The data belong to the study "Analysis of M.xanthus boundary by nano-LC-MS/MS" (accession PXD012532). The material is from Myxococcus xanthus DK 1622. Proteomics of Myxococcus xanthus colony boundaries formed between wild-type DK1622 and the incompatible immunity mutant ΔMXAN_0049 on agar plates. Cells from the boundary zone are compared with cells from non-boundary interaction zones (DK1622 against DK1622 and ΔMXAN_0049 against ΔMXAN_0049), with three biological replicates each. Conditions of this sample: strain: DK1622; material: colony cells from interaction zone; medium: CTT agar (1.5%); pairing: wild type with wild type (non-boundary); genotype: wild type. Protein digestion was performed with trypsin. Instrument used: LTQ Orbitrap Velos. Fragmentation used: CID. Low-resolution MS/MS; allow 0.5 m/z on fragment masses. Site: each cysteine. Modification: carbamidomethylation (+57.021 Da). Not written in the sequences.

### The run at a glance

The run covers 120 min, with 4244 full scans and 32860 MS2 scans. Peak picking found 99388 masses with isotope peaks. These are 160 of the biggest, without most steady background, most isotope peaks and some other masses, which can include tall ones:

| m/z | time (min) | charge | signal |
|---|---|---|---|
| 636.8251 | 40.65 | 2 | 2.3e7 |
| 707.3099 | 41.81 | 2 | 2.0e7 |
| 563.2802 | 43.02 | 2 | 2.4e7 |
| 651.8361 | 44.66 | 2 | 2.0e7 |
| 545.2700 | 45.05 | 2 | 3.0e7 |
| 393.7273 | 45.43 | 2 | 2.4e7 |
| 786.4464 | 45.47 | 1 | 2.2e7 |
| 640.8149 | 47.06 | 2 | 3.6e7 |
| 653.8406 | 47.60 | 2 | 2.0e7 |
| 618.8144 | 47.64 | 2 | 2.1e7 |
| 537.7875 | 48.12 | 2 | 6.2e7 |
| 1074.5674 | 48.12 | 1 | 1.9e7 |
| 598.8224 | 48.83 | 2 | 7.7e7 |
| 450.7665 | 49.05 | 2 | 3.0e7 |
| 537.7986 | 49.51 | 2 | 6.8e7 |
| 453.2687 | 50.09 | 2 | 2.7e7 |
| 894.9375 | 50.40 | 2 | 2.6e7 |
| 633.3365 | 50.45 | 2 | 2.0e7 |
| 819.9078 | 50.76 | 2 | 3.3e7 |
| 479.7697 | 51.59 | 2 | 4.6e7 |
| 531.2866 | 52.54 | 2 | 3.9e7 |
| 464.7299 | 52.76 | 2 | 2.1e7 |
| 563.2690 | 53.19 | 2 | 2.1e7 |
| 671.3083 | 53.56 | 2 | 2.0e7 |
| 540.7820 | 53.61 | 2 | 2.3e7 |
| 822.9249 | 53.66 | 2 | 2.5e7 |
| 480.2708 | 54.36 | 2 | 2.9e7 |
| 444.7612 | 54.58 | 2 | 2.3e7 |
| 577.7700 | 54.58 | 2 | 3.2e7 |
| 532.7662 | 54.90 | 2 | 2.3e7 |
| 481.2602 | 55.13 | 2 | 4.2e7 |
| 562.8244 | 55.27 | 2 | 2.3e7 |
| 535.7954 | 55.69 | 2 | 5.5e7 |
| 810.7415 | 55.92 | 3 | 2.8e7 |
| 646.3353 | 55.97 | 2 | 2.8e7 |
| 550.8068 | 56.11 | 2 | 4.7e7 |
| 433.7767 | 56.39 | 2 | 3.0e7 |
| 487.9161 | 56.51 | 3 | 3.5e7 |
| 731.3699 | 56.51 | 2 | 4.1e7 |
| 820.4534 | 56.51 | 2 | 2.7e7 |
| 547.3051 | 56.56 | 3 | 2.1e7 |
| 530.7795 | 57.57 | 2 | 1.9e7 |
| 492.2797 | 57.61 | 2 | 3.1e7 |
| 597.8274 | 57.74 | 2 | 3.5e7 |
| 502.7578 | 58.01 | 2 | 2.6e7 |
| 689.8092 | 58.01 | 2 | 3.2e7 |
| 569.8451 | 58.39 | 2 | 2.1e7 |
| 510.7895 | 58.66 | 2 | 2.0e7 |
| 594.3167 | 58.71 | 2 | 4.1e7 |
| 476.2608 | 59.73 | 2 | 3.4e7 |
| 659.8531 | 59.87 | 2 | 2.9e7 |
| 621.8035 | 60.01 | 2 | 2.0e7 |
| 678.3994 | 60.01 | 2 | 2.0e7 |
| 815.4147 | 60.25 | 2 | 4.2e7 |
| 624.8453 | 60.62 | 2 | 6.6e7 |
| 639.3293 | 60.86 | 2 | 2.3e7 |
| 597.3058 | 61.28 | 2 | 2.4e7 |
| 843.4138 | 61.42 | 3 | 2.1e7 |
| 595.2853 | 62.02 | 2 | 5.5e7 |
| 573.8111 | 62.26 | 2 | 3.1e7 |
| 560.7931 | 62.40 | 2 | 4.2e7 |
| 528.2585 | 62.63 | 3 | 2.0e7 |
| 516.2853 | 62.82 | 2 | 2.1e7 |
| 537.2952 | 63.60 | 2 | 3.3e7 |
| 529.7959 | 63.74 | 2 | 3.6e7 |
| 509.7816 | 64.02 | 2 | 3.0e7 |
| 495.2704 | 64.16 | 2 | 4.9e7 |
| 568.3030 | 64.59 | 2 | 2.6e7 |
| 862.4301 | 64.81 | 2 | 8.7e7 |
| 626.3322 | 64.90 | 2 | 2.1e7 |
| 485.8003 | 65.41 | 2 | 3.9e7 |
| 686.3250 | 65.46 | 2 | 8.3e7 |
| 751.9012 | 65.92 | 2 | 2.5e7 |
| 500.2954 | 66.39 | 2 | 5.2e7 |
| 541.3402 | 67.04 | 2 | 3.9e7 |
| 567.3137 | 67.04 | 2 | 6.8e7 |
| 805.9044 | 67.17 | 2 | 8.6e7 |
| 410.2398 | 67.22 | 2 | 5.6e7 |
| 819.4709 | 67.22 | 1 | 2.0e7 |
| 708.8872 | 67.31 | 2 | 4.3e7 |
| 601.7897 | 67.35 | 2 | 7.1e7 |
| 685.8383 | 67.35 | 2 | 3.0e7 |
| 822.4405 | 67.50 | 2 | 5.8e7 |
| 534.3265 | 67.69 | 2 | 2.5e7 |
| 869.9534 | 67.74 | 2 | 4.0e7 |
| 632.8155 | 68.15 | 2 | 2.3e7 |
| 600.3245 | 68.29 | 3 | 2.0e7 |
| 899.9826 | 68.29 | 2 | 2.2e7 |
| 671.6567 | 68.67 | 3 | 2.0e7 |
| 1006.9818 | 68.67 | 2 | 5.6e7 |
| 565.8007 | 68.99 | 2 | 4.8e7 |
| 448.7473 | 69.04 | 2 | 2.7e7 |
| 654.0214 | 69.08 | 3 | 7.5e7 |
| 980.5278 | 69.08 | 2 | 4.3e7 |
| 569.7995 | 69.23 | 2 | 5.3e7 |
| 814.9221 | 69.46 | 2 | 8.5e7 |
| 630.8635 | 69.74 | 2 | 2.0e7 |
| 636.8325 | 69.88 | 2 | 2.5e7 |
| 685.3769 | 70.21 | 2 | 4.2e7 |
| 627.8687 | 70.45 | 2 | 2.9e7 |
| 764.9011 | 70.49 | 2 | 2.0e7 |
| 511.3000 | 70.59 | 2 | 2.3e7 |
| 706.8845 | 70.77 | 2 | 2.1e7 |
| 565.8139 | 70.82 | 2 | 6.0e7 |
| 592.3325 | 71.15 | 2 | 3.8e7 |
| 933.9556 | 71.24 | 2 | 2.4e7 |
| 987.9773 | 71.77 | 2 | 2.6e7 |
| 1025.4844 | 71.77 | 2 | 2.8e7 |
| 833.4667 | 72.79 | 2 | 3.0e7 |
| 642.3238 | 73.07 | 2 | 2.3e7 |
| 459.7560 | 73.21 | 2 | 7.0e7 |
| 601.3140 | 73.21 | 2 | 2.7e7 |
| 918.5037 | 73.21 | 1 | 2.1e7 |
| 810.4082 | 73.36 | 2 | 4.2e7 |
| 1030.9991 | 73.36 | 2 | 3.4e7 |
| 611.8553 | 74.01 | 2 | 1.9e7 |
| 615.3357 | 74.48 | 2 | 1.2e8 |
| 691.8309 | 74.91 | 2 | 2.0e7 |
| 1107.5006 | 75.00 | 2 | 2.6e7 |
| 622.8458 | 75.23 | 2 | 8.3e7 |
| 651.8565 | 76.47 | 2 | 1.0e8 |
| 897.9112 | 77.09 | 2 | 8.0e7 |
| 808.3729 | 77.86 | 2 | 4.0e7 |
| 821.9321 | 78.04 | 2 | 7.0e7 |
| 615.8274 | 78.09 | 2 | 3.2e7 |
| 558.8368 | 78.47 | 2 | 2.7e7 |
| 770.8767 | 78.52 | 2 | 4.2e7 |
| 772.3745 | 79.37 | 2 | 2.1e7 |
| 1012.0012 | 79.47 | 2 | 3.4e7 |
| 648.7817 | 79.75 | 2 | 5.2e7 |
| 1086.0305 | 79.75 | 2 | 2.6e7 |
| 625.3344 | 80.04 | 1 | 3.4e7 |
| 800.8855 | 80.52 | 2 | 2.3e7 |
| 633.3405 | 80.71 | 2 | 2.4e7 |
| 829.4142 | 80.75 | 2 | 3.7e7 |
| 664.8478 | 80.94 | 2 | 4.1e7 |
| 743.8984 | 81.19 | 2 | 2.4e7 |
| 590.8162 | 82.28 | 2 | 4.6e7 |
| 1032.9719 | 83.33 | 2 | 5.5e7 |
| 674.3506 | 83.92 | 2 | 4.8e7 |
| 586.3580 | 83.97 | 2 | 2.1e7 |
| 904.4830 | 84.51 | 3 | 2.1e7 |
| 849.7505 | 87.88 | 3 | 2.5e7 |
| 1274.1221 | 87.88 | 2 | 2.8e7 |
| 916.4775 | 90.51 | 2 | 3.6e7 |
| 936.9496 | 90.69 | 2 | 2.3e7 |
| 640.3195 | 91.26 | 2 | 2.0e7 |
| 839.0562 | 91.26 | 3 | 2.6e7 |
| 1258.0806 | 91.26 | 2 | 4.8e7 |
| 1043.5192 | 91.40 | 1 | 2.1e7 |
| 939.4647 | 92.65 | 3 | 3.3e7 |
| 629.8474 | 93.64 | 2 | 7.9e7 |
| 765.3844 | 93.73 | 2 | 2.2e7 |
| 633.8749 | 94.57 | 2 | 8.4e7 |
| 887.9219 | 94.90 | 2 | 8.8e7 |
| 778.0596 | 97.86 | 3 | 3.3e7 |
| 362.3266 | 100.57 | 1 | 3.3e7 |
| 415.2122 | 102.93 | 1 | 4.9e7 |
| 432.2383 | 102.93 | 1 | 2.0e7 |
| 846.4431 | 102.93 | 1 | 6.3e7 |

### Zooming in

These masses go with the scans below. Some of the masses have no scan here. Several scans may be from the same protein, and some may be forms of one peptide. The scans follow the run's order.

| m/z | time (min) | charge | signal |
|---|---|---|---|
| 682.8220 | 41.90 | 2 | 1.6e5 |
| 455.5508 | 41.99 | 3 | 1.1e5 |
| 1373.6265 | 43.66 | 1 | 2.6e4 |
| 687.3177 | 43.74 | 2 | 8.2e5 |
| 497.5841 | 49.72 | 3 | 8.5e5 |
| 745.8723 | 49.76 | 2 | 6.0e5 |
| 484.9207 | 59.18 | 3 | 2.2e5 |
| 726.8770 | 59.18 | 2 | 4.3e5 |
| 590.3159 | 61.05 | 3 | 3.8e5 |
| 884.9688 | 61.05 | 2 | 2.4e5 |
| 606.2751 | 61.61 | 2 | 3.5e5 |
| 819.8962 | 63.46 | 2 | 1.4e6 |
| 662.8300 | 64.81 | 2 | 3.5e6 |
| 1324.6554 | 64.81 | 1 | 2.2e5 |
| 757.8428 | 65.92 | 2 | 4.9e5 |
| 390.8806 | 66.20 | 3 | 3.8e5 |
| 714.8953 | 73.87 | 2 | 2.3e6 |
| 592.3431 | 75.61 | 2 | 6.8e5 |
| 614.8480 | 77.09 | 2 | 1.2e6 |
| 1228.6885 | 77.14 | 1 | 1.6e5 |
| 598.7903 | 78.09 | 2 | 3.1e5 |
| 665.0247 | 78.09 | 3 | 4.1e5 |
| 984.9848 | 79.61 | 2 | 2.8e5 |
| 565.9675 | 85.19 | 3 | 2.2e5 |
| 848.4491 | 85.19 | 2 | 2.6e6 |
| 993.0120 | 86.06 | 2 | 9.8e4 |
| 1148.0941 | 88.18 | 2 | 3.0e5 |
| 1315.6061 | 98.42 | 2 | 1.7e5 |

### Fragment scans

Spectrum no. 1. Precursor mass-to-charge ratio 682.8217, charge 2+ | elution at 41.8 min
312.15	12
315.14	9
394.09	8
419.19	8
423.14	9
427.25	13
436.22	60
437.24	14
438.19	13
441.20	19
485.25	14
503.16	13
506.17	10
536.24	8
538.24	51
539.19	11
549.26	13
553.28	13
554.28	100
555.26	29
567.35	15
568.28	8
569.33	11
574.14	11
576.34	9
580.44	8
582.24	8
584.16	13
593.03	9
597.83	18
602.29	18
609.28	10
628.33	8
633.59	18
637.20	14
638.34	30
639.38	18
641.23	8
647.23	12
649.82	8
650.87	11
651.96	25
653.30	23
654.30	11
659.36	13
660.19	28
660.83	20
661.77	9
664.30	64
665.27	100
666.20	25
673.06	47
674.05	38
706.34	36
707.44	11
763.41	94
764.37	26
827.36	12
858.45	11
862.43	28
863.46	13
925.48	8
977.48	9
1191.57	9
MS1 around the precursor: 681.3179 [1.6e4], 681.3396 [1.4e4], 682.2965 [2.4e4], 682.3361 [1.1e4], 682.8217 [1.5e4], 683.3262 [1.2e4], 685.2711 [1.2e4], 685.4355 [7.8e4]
Candidate: GLGCDVGPAPEHR (confident, 99%)
Labelled peaks: {"y2": 312.15, "y3": 441.20, "y4": 538.24, "y5": 609.28, "y6": 706.34, "y7": 763.41, "y8": 862.43, "y9": 977.48, "y10²⁺": 569.33, "y11²⁺": 597.83, "b5": 503.16, "b6": 602.29, "b7": 659.36, "b9": 827.36, "y3-H2O": 423.14, "b5-H2O": 485.25, "b6-H2O": 584.16, "b7-H2O": 641.23, "y4+i": 539.19, "y6+i": 707.44, "y7+i": 764.37, "y8+i": 863.46}

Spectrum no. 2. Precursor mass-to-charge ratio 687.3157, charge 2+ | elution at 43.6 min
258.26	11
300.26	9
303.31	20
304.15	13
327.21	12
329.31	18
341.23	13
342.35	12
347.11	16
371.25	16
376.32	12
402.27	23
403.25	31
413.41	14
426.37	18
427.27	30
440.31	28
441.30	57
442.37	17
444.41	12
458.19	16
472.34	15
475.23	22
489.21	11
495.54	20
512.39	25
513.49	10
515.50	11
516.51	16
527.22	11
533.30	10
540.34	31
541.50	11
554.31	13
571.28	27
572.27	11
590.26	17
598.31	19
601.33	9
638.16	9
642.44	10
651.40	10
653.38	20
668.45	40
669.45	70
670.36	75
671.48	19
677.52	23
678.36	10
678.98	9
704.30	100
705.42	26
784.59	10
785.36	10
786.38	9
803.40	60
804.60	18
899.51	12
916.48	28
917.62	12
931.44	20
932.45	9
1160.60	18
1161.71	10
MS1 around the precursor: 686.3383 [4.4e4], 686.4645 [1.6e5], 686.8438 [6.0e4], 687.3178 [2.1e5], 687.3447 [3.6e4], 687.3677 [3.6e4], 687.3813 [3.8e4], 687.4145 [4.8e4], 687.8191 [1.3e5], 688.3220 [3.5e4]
Candidate: VNDELVNDQGDR (confident, 99%)
Labelled peaks: {"y3": 347.11, "y4": 475.23, "y5": 590.26, "y6": 704.30, "y7": 803.40, "y7²⁺": 402.27, "y8": 916.48, "y10": 1160.60, "b4": 458.19, "b5": 571.28, "b6": 670.36, "b8": 899.51, "b5-NH3": 554.31, "b6-NH3": 653.38, "b6+i": 671.48, "y6+i": 705.42, "y7+i": 804.60, "y8+i": 917.62, "y10+i": 1161.71}

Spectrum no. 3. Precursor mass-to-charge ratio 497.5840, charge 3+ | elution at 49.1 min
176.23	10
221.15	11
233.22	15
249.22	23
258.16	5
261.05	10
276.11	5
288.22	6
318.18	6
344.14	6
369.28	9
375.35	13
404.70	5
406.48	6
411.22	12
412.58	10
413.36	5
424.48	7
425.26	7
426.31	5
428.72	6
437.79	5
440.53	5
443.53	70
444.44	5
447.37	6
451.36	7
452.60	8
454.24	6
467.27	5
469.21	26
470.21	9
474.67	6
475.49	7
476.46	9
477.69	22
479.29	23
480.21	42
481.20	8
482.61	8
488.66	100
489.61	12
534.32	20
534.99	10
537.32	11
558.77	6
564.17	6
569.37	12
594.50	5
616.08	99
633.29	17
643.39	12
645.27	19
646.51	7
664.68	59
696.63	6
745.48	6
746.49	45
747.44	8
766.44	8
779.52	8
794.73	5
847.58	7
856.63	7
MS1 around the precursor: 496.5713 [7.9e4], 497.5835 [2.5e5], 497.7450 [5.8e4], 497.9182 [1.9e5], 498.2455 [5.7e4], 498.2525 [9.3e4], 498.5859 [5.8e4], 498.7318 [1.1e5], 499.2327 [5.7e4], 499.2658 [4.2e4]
Candidate: YPYIQEQGHVTR (confident, 99%)
Labelled peaks: {"y2": 276.11, "y3": 375.35, "y5": 569.37, "y8²⁺": 477.69, "y9²⁺": 534.32, "y10²⁺": 616.08, "y10³⁺": 411.22, "y11²⁺": 664.68, "y11³⁺": 443.53, "b2": 261.05, "b4": 537.32, "b9²⁺": 558.77, "y2-H2O": 258.16, "a2 or y6³⁺": 233.22}

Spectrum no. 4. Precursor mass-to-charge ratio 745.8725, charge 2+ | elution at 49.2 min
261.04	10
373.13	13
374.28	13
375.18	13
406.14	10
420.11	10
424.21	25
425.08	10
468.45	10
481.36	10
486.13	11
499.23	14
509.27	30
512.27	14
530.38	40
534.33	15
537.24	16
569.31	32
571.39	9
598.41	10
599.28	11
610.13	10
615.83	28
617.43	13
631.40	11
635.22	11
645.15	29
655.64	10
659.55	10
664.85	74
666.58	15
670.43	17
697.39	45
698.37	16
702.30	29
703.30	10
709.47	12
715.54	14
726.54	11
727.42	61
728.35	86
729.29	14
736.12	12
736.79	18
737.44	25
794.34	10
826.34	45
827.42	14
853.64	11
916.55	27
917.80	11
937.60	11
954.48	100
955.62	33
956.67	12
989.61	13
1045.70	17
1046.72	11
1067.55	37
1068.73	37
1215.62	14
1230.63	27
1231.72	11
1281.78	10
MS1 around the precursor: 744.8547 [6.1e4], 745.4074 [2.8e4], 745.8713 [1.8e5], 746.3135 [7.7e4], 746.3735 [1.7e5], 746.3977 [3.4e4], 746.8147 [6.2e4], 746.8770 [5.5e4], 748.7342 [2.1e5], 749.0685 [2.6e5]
The same neutral mass as scan 3, at another charge and at about the same time. Shared peaks include that scan's b2, b4, y3, y5, y9²⁺ and y10²⁺.
Candidate: YPYIQEQGHVTR (confident, 99%)
Labelled peaks: {"y3": 375.18, "y4": 512.27, "y5": 569.31, "y6": 697.39, "y7": 826.34, "y8": 954.48, "y9": 1067.55, "y9²⁺": 534.33, "y10": 1230.63, "y10²⁺": 615.83, "b2": 261.04, "b3": 424.21, "b4": 537.24, "b6": 794.34, "b10": 1215.62, "b3-H2O": 406.14, "a4": 509.27, "p-H2O²⁺": 736.79, "y6+i": 698.37, "y7+i": 827.42, "y8+i": 955.62, "y10+i": 1231.72}

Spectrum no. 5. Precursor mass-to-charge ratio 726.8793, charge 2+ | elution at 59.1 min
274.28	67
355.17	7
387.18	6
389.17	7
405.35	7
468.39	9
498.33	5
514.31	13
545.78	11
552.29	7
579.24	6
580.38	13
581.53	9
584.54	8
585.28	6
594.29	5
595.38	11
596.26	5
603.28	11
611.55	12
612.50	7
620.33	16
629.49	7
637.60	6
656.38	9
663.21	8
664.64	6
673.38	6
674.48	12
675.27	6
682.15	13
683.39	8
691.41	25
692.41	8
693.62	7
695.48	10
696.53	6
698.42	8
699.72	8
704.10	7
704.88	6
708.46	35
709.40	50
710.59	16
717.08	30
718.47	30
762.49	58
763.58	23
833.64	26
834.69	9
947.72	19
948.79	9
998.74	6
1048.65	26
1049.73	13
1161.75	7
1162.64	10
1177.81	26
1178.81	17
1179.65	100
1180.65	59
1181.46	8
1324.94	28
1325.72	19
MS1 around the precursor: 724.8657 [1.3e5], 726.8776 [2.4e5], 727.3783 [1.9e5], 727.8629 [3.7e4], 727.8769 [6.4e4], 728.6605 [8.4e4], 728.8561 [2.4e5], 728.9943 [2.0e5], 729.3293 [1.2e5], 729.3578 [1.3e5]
Candidate: KFETNAPLYDVR (confident, 99%)
Labelled peaks: {"y2": 274.28, "y3": 389.17, "y4": 552.29, "y6": 762.49, "y7": 833.64, "y8": 947.72, "y9": 1048.65, "y10": 1177.81, "b3": 405.35, "b5": 620.33, "b6": 691.41, "b10": 1179.65, "y10-H2O²⁺": 580.38, "b3-H2O": 387.18, "b5-NH3": 603.28, "b6-H2O": 673.38, "b6-NH3": 674.48, "b10-H2O": 1161.75, "b10-NH3": 1162.64, "b6+i": 692.41, "y6+i": 763.58, "y7+i": 834.69, "y8+i": 948.79, "y9+i": 1049.73, "y10+i": 1178.81, "b10+i": 1180.65}

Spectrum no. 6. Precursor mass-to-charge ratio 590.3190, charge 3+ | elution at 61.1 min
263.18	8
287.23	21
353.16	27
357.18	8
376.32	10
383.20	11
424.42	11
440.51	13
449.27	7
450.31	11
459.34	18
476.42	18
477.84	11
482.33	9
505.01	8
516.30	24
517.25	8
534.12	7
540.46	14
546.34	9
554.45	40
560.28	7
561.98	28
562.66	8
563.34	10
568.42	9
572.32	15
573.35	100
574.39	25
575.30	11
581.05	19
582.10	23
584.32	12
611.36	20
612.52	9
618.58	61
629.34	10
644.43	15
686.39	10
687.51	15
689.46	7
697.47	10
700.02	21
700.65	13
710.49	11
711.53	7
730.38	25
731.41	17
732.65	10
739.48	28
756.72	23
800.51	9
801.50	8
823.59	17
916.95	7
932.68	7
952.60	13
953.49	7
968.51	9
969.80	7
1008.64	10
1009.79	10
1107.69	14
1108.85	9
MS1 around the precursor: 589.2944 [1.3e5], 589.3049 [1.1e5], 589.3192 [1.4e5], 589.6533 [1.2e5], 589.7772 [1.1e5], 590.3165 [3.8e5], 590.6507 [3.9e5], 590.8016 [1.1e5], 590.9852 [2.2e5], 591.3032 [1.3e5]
Candidate: EQLYLNHAGVAPTSLR (confident, 99%)
Labelled peaks: {"y4": 476.42, "y5": 573.35, "y5²⁺": 287.23, "y6": 644.43, "y8": 800.51, "y10": 1008.64, "y11²⁺": 561.98, "y12²⁺": 618.58, "y13²⁺": 700.02, "y14²⁺": 756.72, "b4": 534.12, "b10²⁺": 563.34, "y3-H2O": 357.18, "y4-NH3": 459.34, "b3-H2O": 353.16, "b4-H2O": 516.30, "b5-H2O": 629.34, "b10-H2O²⁺": 554.45, "b4-H2O+i": 517.25, "y5+i": 574.39}

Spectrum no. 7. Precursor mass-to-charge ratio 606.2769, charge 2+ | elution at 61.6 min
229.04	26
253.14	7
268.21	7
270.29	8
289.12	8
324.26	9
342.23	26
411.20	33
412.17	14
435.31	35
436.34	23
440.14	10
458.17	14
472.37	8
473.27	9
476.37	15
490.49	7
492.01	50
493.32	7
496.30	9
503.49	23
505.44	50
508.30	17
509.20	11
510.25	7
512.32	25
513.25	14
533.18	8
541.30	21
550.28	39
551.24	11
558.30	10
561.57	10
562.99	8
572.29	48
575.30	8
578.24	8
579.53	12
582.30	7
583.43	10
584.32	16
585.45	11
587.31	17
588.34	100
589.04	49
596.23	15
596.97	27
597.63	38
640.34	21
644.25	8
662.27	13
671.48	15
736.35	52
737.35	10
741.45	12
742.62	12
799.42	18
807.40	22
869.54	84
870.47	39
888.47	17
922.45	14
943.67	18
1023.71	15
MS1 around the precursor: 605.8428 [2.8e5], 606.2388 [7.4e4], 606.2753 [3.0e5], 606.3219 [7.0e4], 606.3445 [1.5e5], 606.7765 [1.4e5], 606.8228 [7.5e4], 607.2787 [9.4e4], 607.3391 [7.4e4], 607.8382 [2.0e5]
Candidate: STTDAWNFNR (confident, 99%)
Labelled peaks: {"y2": 289.12, "y4": 550.28, "y5": 736.35, "y6": 807.40, "y7": 922.45, "y8²⁺": 512.32, "y9²⁺": 562.99, "b5": 476.37, "b6": 662.27, "y4-NH3": 533.18, "b5-H2O": 458.17, "b6-H2O": 644.25, "p-H2O²⁺": 597.63, "y4+i": 551.24, "y5+i": 737.35}

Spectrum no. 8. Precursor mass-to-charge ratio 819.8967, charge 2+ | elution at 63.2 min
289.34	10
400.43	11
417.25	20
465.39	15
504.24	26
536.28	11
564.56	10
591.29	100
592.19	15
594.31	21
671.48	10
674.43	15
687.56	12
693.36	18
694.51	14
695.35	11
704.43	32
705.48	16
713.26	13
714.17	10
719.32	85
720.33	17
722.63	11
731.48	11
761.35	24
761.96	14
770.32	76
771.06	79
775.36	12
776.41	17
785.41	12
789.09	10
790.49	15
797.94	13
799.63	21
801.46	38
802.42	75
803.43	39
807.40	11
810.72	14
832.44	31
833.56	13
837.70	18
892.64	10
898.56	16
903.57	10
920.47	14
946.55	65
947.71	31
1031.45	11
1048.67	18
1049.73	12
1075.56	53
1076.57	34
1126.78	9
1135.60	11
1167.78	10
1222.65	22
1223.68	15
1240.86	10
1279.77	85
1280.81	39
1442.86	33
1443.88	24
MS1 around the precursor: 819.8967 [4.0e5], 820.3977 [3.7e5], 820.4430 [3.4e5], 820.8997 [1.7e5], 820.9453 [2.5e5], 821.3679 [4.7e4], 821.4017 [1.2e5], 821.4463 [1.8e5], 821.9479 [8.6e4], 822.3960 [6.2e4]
Candidate: VPYGFENLQSSQNR (confident, 99%)
Labelled peaks: {"y2": 289.34, "y4": 504.24, "y5": 591.29, "y6": 719.32, "y7": 832.44, "y8": 946.55, "y9": 1075.56, "y11": 1279.77, "y12": 1442.86, "y13²⁺": 770.32, "b6": 693.36, "b7": 807.40, "b8": 920.47, "b9": 1048.67, "b10": 1135.60, "b9-NH3": 1031.45, "a5": 536.28, "y3 or b4": 417.25, "y10 or b11": 1222.65, "y5+i": 592.19, "y6+i": 720.33, "y7+i": 833.56, "y8+i": 947.71, "b9+i": 1049.73, "y9+i": 1076.57, "y11+i": 1280.81, "y12+i": 1443.88}

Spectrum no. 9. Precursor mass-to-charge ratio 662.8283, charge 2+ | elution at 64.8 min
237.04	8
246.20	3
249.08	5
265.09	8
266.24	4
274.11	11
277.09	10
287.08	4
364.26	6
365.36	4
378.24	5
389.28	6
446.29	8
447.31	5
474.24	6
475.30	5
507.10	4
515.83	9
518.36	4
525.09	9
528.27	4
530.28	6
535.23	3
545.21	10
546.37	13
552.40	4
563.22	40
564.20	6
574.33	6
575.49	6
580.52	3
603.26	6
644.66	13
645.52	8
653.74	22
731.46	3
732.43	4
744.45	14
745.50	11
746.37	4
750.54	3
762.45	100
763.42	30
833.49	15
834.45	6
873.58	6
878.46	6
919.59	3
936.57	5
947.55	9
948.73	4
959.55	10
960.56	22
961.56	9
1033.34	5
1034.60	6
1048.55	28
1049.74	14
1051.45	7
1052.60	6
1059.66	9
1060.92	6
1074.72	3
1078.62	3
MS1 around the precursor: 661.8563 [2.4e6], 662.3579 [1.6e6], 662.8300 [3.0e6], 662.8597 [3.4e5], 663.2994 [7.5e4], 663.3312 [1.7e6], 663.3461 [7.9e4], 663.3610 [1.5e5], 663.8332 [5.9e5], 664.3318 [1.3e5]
Compared with scan 5, the neutral mass is about 128.10 Da lighter. The peaks in common include that scan's y2, y3, y4, y6, y7, y8 and y9. Shifted by that mass: scan 5's b3 to 277.09 (b2 here), b6 to 563.22 (b5 here), b10 to 1051.45 (b9 here).
Candidate: FETNAPLYDVR (confident, 99%)
Labelled peaks: {"y2": 274.11, "y3": 389.28, "y4": 552.40, "y6": 762.45, "y7": 833.49, "y8": 947.55, "y9": 1048.55, "y9²⁺": 525.09, "b2": 277.09, "b3": 378.24, "b5": 563.22, "b8": 936.57, "b9": 1051.45, "y6-H2O": 744.45, "y9-H2O²⁺": 515.83, "b5-H2O": 545.21, "a2": 249.08, "p-H2O²⁺": 653.74, "b5+i": 564.20, "y6+i": 763.42, "y7+i": 834.45, "y8+i": 948.73, "y9+i": 1049.74}

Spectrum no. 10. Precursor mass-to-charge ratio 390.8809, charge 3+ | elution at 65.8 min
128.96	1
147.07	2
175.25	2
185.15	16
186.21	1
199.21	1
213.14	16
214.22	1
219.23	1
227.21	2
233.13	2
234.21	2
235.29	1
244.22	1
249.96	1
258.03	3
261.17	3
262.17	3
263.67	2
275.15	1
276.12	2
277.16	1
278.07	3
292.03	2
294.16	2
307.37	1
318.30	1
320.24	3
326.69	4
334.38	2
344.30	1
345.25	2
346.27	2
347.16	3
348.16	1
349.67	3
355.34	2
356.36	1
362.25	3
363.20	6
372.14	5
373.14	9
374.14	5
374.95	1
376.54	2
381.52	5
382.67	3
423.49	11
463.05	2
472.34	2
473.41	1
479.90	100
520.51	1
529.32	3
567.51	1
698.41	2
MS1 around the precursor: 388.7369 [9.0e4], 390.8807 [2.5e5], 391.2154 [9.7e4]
Candidate: LVLFGDVHDR (confident, 99%)
Labelled peaks: {"y4²⁺": 263.67, "y6²⁺": 349.67, "y7²⁺": 423.49, "y8²⁺": 479.90, "y9²⁺": 529.32, "b2": 213.14, "b7²⁺": 373.14, "a2": 185.15}

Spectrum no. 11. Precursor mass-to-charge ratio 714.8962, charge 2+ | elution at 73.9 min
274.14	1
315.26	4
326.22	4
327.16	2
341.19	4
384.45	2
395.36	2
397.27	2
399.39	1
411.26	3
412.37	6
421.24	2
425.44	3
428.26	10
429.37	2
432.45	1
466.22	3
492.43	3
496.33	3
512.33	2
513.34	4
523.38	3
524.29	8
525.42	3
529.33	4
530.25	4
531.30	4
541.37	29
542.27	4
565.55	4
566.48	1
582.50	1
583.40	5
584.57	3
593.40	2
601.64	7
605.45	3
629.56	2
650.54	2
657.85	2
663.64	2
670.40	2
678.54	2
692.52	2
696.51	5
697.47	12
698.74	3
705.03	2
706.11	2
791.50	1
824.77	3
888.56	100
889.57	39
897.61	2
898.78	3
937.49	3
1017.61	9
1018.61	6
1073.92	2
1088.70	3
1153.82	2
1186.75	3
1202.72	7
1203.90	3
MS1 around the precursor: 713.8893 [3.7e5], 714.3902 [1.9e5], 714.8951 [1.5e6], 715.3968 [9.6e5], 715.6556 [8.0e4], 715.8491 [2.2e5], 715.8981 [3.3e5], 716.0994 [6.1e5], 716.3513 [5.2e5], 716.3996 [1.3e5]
Candidate: LINAEPGEIAFVR (confident, 99%)
Labelled peaks: {"y4": 492.43, "y5": 605.45, "y8": 888.56, "y9": 1017.61, "y10": 1088.70, "y11": 1202.72, "b3": 341.19, "b4": 412.37, "b5": 541.37, "b9": 937.49, "b5-H2O": 523.38, "b5-NH3": 524.29, "a5": 513.34, "p-H2O²⁺": 706.11, "b5-NH3+i": 525.42, "b5+i": 542.27, "y8+i": 889.57, "y9+i": 1018.61, "y11+i": 1203.90}

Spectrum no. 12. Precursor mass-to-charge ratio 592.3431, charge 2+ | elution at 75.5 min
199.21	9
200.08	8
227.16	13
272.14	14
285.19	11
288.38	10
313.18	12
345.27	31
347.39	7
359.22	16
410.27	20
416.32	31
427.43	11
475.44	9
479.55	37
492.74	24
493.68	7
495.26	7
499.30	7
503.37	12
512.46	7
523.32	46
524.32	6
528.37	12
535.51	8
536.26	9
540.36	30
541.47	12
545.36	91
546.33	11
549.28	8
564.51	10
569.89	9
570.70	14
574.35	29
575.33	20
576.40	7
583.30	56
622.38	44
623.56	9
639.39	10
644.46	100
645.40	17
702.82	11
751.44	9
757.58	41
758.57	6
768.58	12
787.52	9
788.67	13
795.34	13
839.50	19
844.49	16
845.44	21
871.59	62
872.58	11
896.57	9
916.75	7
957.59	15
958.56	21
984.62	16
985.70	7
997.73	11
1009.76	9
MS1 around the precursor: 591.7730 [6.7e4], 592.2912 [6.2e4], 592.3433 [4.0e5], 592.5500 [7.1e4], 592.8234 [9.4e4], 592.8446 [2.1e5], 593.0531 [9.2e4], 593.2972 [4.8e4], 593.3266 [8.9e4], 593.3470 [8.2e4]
Candidate: GAALNLVEAGLR (confident, 99%)
Labelled peaks: {"y2": 288.38, "y3": 345.27, "y4": 416.32, "y5": 545.36, "y6": 644.46, "y7": 757.58, "y8": 871.59, "y9": 984.62, "b4": 313.18, "b6": 540.36, "b7": 639.39, "b8": 768.58, "b9": 839.50, "b10": 896.57, "b11": 1009.76, "b5-NH3": 410.27, "b6-NH3": 523.32, "b7-NH3": 622.38, "b8-NH3": 751.44, "a4": 285.19, "a6": 512.46, "b5 or y8-H2O²⁺": 427.43, "y5-NH3 or y10²⁺": 528.37, "p-H2O²⁺": 583.30, "b6-NH3+i": 524.32, "b6+i": 541.47, "y5+i": 546.33, "b7-NH3+i": 623.56, "y6+i": 645.40, "y7+i": 758.57, "y8+i": 872.58, "y9+i": 985.70}

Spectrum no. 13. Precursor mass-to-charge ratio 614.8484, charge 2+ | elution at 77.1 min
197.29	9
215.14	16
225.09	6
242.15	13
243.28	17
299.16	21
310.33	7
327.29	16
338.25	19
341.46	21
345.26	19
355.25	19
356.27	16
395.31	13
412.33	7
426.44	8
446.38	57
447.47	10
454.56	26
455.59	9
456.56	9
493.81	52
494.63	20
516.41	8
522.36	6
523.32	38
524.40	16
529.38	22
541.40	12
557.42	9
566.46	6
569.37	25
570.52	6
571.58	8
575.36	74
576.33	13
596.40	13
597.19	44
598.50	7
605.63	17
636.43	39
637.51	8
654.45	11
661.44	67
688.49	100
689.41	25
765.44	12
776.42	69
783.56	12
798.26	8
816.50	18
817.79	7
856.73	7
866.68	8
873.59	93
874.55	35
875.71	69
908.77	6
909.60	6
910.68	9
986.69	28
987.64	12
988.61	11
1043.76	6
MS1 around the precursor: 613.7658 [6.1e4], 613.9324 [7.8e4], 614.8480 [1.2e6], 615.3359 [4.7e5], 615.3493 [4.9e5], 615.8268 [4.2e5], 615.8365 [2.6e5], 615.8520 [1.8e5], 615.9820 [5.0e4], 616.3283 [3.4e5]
Candidate: ELLGQLETGLR (confident, 99%)
Labelled peaks: {"y3": 345.26, "y4": 446.38, "y5": 575.36, "y6": 688.49, "y7": 816.50, "y8": 873.59, "y9": 986.69, "y9²⁺": 493.81, "b2": 243.28, "b3": 356.27, "b5": 541.40, "b6": 654.45, "b7": 783.56, "y3-H2O": 327.29, "y5-H2O": 557.42, "b2-H2O": 225.09, "b3-H2O": 338.25, "b4-H2O": 395.31, "b5-H2O": 523.32, "b6-H2O": 636.43, "b7-H2O": 765.44, "a2": 215.14, "y4+i": 447.47, "y5+i": 576.33, "b6-H2O+i": 637.51, "y6+i": 689.41, "y8+i": 874.55, "y9+i": 987.64}

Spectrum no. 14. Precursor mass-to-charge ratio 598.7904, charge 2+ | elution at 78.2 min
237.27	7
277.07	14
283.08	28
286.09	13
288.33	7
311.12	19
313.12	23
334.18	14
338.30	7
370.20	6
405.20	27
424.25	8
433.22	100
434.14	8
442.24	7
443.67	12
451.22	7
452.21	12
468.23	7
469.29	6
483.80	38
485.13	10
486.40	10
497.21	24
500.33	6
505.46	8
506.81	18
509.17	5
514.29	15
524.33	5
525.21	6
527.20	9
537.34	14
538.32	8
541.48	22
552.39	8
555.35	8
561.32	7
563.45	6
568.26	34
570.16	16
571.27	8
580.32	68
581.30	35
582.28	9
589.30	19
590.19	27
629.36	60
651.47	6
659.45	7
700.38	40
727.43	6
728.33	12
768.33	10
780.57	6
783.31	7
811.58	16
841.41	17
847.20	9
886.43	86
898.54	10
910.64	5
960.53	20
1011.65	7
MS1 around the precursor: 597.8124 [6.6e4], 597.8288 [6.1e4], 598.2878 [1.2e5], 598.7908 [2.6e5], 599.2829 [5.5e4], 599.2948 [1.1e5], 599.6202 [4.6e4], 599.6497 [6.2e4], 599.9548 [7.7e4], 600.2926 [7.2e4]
Candidate: FYWAPDEIR (confident, 99%)
Labelled peaks: {"y2": 288.33, "y5": 629.36, "y6": 700.38, "y7": 886.43, "y7²⁺": 443.67, "y8²⁺": 525.21, "b2": 311.12, "b3": 497.21, "b4": 568.26, "y4-H2O": 514.29, "a2": 283.08}

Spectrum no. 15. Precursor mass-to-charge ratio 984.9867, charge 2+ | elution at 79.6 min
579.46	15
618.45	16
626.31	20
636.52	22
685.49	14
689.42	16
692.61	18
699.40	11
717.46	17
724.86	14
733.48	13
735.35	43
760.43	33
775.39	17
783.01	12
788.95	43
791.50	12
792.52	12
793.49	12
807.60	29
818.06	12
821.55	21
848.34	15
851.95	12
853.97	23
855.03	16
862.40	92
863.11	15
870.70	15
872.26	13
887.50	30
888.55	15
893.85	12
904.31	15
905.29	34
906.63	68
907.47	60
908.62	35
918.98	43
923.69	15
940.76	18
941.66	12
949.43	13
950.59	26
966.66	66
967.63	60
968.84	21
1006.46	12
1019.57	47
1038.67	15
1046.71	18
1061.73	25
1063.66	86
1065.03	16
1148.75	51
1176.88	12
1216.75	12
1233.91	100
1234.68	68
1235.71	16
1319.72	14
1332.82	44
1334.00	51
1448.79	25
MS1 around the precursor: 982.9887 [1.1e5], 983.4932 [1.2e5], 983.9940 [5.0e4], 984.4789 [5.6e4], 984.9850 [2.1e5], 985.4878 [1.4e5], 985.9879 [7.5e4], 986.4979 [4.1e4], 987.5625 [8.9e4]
Candidate: GSGDYGVVGLGVFNGQTANR isolated at M+1 (fairly confident, 90%)
Labelled peaks: {"y7": 760.43, "y9": 1006.46, "y10": 1063.66, "y11": 1176.88, "y12": 1233.91, "y13": 1332.82, "b7": 636.52, "b8": 735.35, "b12": 1061.73, "y12-NH3": 1216.75, "b7-H2O": 618.45, "b8-H2O": 717.46, "b10-H2O": 887.50, "b10-H2O+i": 888.55}

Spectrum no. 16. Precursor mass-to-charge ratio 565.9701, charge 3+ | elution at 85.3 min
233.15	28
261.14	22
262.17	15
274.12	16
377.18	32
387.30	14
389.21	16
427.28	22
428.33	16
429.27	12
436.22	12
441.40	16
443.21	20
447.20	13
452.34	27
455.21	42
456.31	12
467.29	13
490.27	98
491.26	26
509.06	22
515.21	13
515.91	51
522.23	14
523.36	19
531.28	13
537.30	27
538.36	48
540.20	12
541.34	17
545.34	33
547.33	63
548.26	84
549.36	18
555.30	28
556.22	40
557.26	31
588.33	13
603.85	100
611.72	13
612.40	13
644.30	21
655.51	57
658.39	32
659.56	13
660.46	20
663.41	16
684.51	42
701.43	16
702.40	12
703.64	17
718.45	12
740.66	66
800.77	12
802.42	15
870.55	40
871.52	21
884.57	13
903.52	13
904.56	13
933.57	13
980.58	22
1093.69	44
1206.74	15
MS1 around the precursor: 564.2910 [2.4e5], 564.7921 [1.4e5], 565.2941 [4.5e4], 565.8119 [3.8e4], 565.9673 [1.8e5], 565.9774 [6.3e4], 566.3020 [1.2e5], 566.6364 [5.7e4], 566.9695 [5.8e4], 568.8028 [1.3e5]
Candidate: GPSLGEGPVEGLLIDSR (confident, 99%)
Labelled peaks: {"y3": 377.18, "y4": 490.27, "y7²⁺": 387.30, "b6": 541.34, "b11": 980.58, "b12": 1093.69, "b12²⁺": 547.33, "b13": 1206.74, "b13²⁺": 603.85, "b14²⁺": 660.46, "b6-H2O": 523.36, "b12-H2O²⁺": 538.36, "y4+i": 491.26}

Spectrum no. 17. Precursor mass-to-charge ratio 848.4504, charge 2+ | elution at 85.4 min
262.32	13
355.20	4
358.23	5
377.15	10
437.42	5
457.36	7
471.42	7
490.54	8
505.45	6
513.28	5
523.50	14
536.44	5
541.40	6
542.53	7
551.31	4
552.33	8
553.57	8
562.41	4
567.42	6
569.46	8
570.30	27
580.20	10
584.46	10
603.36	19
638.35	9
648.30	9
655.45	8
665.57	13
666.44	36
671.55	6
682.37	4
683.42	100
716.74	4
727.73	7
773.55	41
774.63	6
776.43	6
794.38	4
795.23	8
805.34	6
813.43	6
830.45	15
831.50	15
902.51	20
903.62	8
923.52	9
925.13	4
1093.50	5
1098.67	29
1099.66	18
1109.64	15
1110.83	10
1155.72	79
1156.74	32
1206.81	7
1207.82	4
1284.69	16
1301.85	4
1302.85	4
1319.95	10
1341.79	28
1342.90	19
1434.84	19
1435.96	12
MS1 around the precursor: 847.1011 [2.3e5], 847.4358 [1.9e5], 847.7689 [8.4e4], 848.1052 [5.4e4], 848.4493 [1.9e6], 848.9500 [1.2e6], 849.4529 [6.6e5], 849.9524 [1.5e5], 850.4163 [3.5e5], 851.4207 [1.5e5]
Same neutral mass as scan 16, at another charge and at about the same time. Shared peaks include that scan's b6, b12, b13, y3 and y4.
Candidate: GPSLGEGPVEGLLIDSR (confident, 99%)
Labelled peaks: {"y2": 262.32, "y3": 377.15, "y4": 490.54, "y5": 603.36, "y6": 716.74, "y7": 773.55, "y8": 902.51, "y10": 1098.67, "y11": 1155.72, "y12": 1284.69, "y13": 1341.79, "y13²⁺": 671.55, "b4": 355.20, "b6": 541.40, "b9": 794.38, "b10": 923.52, "b12": 1093.50, "b13": 1206.81, "b14": 1319.95, "b15": 1434.84, "y11-H2O²⁺": 569.46, "b6-H2O": 523.50, "b7-H2O": 580.20, "b9-H2O": 776.43, "b14-H2O": 1301.85, "a6": 513.28, "a7": 570.30, "y7+i": 774.63, "y8+i": 903.62, "y10+i": 1099.66, "y11+i": 1156.74, "b13+i": 1207.82, "b14-H2O+i": 1302.85, "y13+i": 1342.90, "b15+i": 1435.96}

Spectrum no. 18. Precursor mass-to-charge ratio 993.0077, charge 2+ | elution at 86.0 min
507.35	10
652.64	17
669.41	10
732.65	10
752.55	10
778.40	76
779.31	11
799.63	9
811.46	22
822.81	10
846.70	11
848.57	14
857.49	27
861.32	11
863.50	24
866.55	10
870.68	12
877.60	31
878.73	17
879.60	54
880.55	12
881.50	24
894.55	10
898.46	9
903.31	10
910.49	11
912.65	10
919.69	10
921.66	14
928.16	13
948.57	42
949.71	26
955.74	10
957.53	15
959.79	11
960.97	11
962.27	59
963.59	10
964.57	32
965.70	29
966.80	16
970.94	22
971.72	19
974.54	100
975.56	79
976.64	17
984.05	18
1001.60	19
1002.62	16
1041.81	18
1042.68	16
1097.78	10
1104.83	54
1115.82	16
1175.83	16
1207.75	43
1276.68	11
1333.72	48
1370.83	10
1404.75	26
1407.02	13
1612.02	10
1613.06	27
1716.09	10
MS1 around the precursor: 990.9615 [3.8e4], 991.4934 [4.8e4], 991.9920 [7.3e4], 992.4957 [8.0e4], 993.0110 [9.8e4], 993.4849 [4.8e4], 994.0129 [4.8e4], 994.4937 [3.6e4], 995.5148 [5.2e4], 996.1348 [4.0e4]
Candidate: GDVPVIAGTAVQVPTFYGHG (confident, 99%)
Labelled peaks: {"y7": 778.40, "y8": 877.60, "y10": 1104.83, "y12": 1276.68, "y13": 1333.72, "y14": 1404.75, "y17²⁺": 857.49, "y19²⁺": 964.57, "b10": 881.50, "b13": 1207.75, "b17": 1716.09, "b10-H2O": 863.50, "b19²⁺ or y19-H2O²⁺": 955.74, "p-H2O²⁺": 984.05, "y7+i": 779.31, "y8+i": 878.73}

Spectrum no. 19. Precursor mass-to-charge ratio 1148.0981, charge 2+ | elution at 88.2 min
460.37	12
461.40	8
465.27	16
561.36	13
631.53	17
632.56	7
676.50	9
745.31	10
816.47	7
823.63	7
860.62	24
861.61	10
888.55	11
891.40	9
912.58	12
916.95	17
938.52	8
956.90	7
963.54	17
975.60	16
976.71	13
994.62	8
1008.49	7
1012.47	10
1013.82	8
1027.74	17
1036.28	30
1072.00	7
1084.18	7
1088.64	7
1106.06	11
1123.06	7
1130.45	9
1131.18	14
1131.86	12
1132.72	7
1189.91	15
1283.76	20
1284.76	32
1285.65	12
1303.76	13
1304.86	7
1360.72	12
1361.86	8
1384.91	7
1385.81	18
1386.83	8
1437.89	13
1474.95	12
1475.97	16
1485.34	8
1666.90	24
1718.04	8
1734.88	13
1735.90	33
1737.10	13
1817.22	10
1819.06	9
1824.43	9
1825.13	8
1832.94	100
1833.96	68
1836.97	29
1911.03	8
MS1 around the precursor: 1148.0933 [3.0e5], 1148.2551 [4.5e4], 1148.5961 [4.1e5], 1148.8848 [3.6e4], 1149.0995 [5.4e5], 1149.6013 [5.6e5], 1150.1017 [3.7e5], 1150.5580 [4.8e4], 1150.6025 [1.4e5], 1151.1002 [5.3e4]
Candidate: EIQTPEGGVTPEAVAAALTPSTR (fairly confident, 90%)
Labelled peaks: {"y4": 460.37, "y5": 561.36, "y7": 745.31, "y8": 816.47, "y13": 1283.76, "y14": 1384.91, "y19²⁺": 912.58, "b10": 1012.47, "b18": 1734.88, "b10-H2O": 994.62, "b18-NH3": 1718.04, "b19-NH3": 1819.06}

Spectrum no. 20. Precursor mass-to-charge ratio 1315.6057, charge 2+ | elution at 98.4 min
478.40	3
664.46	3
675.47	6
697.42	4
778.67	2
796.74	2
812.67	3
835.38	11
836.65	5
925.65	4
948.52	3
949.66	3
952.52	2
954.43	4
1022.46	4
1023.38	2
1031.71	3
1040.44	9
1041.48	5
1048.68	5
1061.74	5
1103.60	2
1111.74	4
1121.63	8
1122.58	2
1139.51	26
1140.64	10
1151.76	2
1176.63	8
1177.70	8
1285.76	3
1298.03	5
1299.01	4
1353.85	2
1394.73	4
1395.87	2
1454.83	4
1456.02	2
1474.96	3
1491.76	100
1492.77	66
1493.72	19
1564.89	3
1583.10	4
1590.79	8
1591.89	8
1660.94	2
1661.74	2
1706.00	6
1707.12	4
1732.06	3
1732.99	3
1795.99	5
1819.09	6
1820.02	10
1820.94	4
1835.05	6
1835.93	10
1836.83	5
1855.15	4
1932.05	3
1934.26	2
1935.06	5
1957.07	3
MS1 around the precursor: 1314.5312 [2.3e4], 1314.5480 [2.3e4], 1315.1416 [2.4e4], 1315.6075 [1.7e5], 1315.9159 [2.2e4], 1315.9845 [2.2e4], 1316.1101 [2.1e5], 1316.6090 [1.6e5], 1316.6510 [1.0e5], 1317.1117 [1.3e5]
Candidate: ADAYEFVEDVPAFDLLCGTDQVR (confident, 99%)
Labelled peaks: {"y6": 675.47, "y7": 835.38, "y8": 948.52, "y9": 1061.74, "y10": 1176.63, "y12": 1394.73, "y13": 1491.76, "y14": 1590.79, "y15": 1706.00, "y16": 1835.05, "b6": 697.42, "b8": 925.65, "b9": 1040.44, "b10": 1139.51, "b13": 1454.83, "b16": 1795.99, "b9-H2O": 1022.46, "b10-H2O": 1121.63, "b9-H2O+i": 1023.38, "b9+i": 1041.48, "b10-H2O+i": 1122.58, "b10+i": 1140.64, "y12+i": 1395.87, "b13+i": 1456.02, "y13+i": 1492.77, "y14+i": 1591.89, "y15+i": 1707.12}

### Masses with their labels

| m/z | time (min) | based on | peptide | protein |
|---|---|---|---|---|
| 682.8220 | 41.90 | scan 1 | GLGCDVGPAPEHR | Aminotransferase, class V (Q1DC01) |
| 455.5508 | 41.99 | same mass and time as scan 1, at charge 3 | GLGCDVGPAPEHR | Aminotransferase, class V (Q1DC01) |
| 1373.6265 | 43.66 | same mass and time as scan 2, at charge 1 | VNDELVNDQGDR | Phosphate-selective porin O and P (Q1DEU2) |
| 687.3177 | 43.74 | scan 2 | VNDELVNDQGDR | Phosphate-selective porin O and P (Q1DEU2) |
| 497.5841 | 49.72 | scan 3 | YPYIQEQGHVTR | Phosphate-selective porin O and P (Q1DEU2) |
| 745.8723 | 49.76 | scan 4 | YPYIQEQGHVTR | Phosphate-selective porin O and P (Q1DEU2) |
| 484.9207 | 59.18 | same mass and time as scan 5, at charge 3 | KFETNAPLYDVR | Phosphate-selective porin O and P (Q1DEU2) |
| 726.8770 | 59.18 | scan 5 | KFETNAPLYDVR | Phosphate-selective porin O and P (Q1DEU2) |
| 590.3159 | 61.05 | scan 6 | EQLYLNHAGVAPTSLR | Aminotransferase, class V (Q1DC01) |
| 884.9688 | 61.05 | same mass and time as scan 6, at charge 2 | EQLYLNHAGVAPTSLR | Aminotransferase, class V (Q1DC01) |
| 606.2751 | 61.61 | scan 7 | STTDAWNFNR | Aminotransferase, class V (Q1DC01) |
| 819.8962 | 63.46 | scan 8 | VPYGFENLQSSQNR | Phosphate-selective porin O and P (Q1DEU2) |
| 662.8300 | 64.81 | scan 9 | FETNAPLYDVR | Phosphate-selective porin O and P (Q1DEU2) |
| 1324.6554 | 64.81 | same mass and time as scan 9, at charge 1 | FETNAPLYDVR | Phosphate-selective porin O and P (Q1DEU2) |
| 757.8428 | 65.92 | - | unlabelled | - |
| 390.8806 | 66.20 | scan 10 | LVLFGDVHDR | Phosphate-selective porin O and P (Q1DEU2) |
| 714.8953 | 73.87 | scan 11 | LINAEPGEIAFVR | Aminotransferase, class V (Q1DC01) |
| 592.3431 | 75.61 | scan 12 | GAALNLVEAGLR | Semialdehyde dehydrogenase family protein (Q1D994) |
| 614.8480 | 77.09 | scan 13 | ELLGQLETGLR | Aminotransferase, class V (Q1DC01) |
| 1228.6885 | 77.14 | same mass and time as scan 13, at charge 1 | ELLGQLETGLR | Aminotransferase, class V (Q1DC01) |
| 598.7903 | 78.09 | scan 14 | FYWAPDEIR | Phosphate-selective porin O and P (Q1DEU2) |
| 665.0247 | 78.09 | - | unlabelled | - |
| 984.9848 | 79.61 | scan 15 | GSGDYGVVGLGVFNGQTANR isolated at M+1 | Phosphate-selective porin O and P (Q1DEU2) |
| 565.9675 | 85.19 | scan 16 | GPSLGEGPVEGLLIDSR | Phosphate-selective porin O and P (Q1DEU2) |
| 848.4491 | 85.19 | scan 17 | GPSLGEGPVEGLLIDSR | Phosphate-selective porin O and P (Q1DEU2) |
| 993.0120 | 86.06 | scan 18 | GDVPVIAGTAVQVPTFYGHG | Semialdehyde dehydrogenase family protein (Q1D994) |
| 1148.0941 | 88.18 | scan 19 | EIQTPEGGVTPEAVAAALTPSTR | Aminotransferase, class V (Q1DC01) |
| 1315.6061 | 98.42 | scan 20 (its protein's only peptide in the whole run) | ADAYEFVEDVPAFDLLCGTDQVR | DUF1343 domain-containing protein (Q1D4R1) (rests on one peptide) |

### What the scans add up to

- Scans 1, 6, 7, 11, 13 and 19: 6 peptides of Aminotransferase, class V (MXAN_1570, Q1DC01). These scans cover residues 17-32, 69-81, 129-151, 241-250 and 296-319 of its 378 residues.
- Scans 2, 3, 4, 5, 8, 9, 10, 14, 15, 16 and 17: 9 peptides of Phosphate-selective porin O and P (MXAN_0562, Q1DEU2). These scans cover residues 108-119, 134-143, 189-202, 225-233, 246-265, 347-363, 398-409 and 439-450 of its 457 residues.
- Scans 12 and 18: 2 peptides of Semialdehyde dehydrogenase family protein (MXAN_2560, Q1D994). These scans cover residues 232-251 and 327-338 of its 344 residues.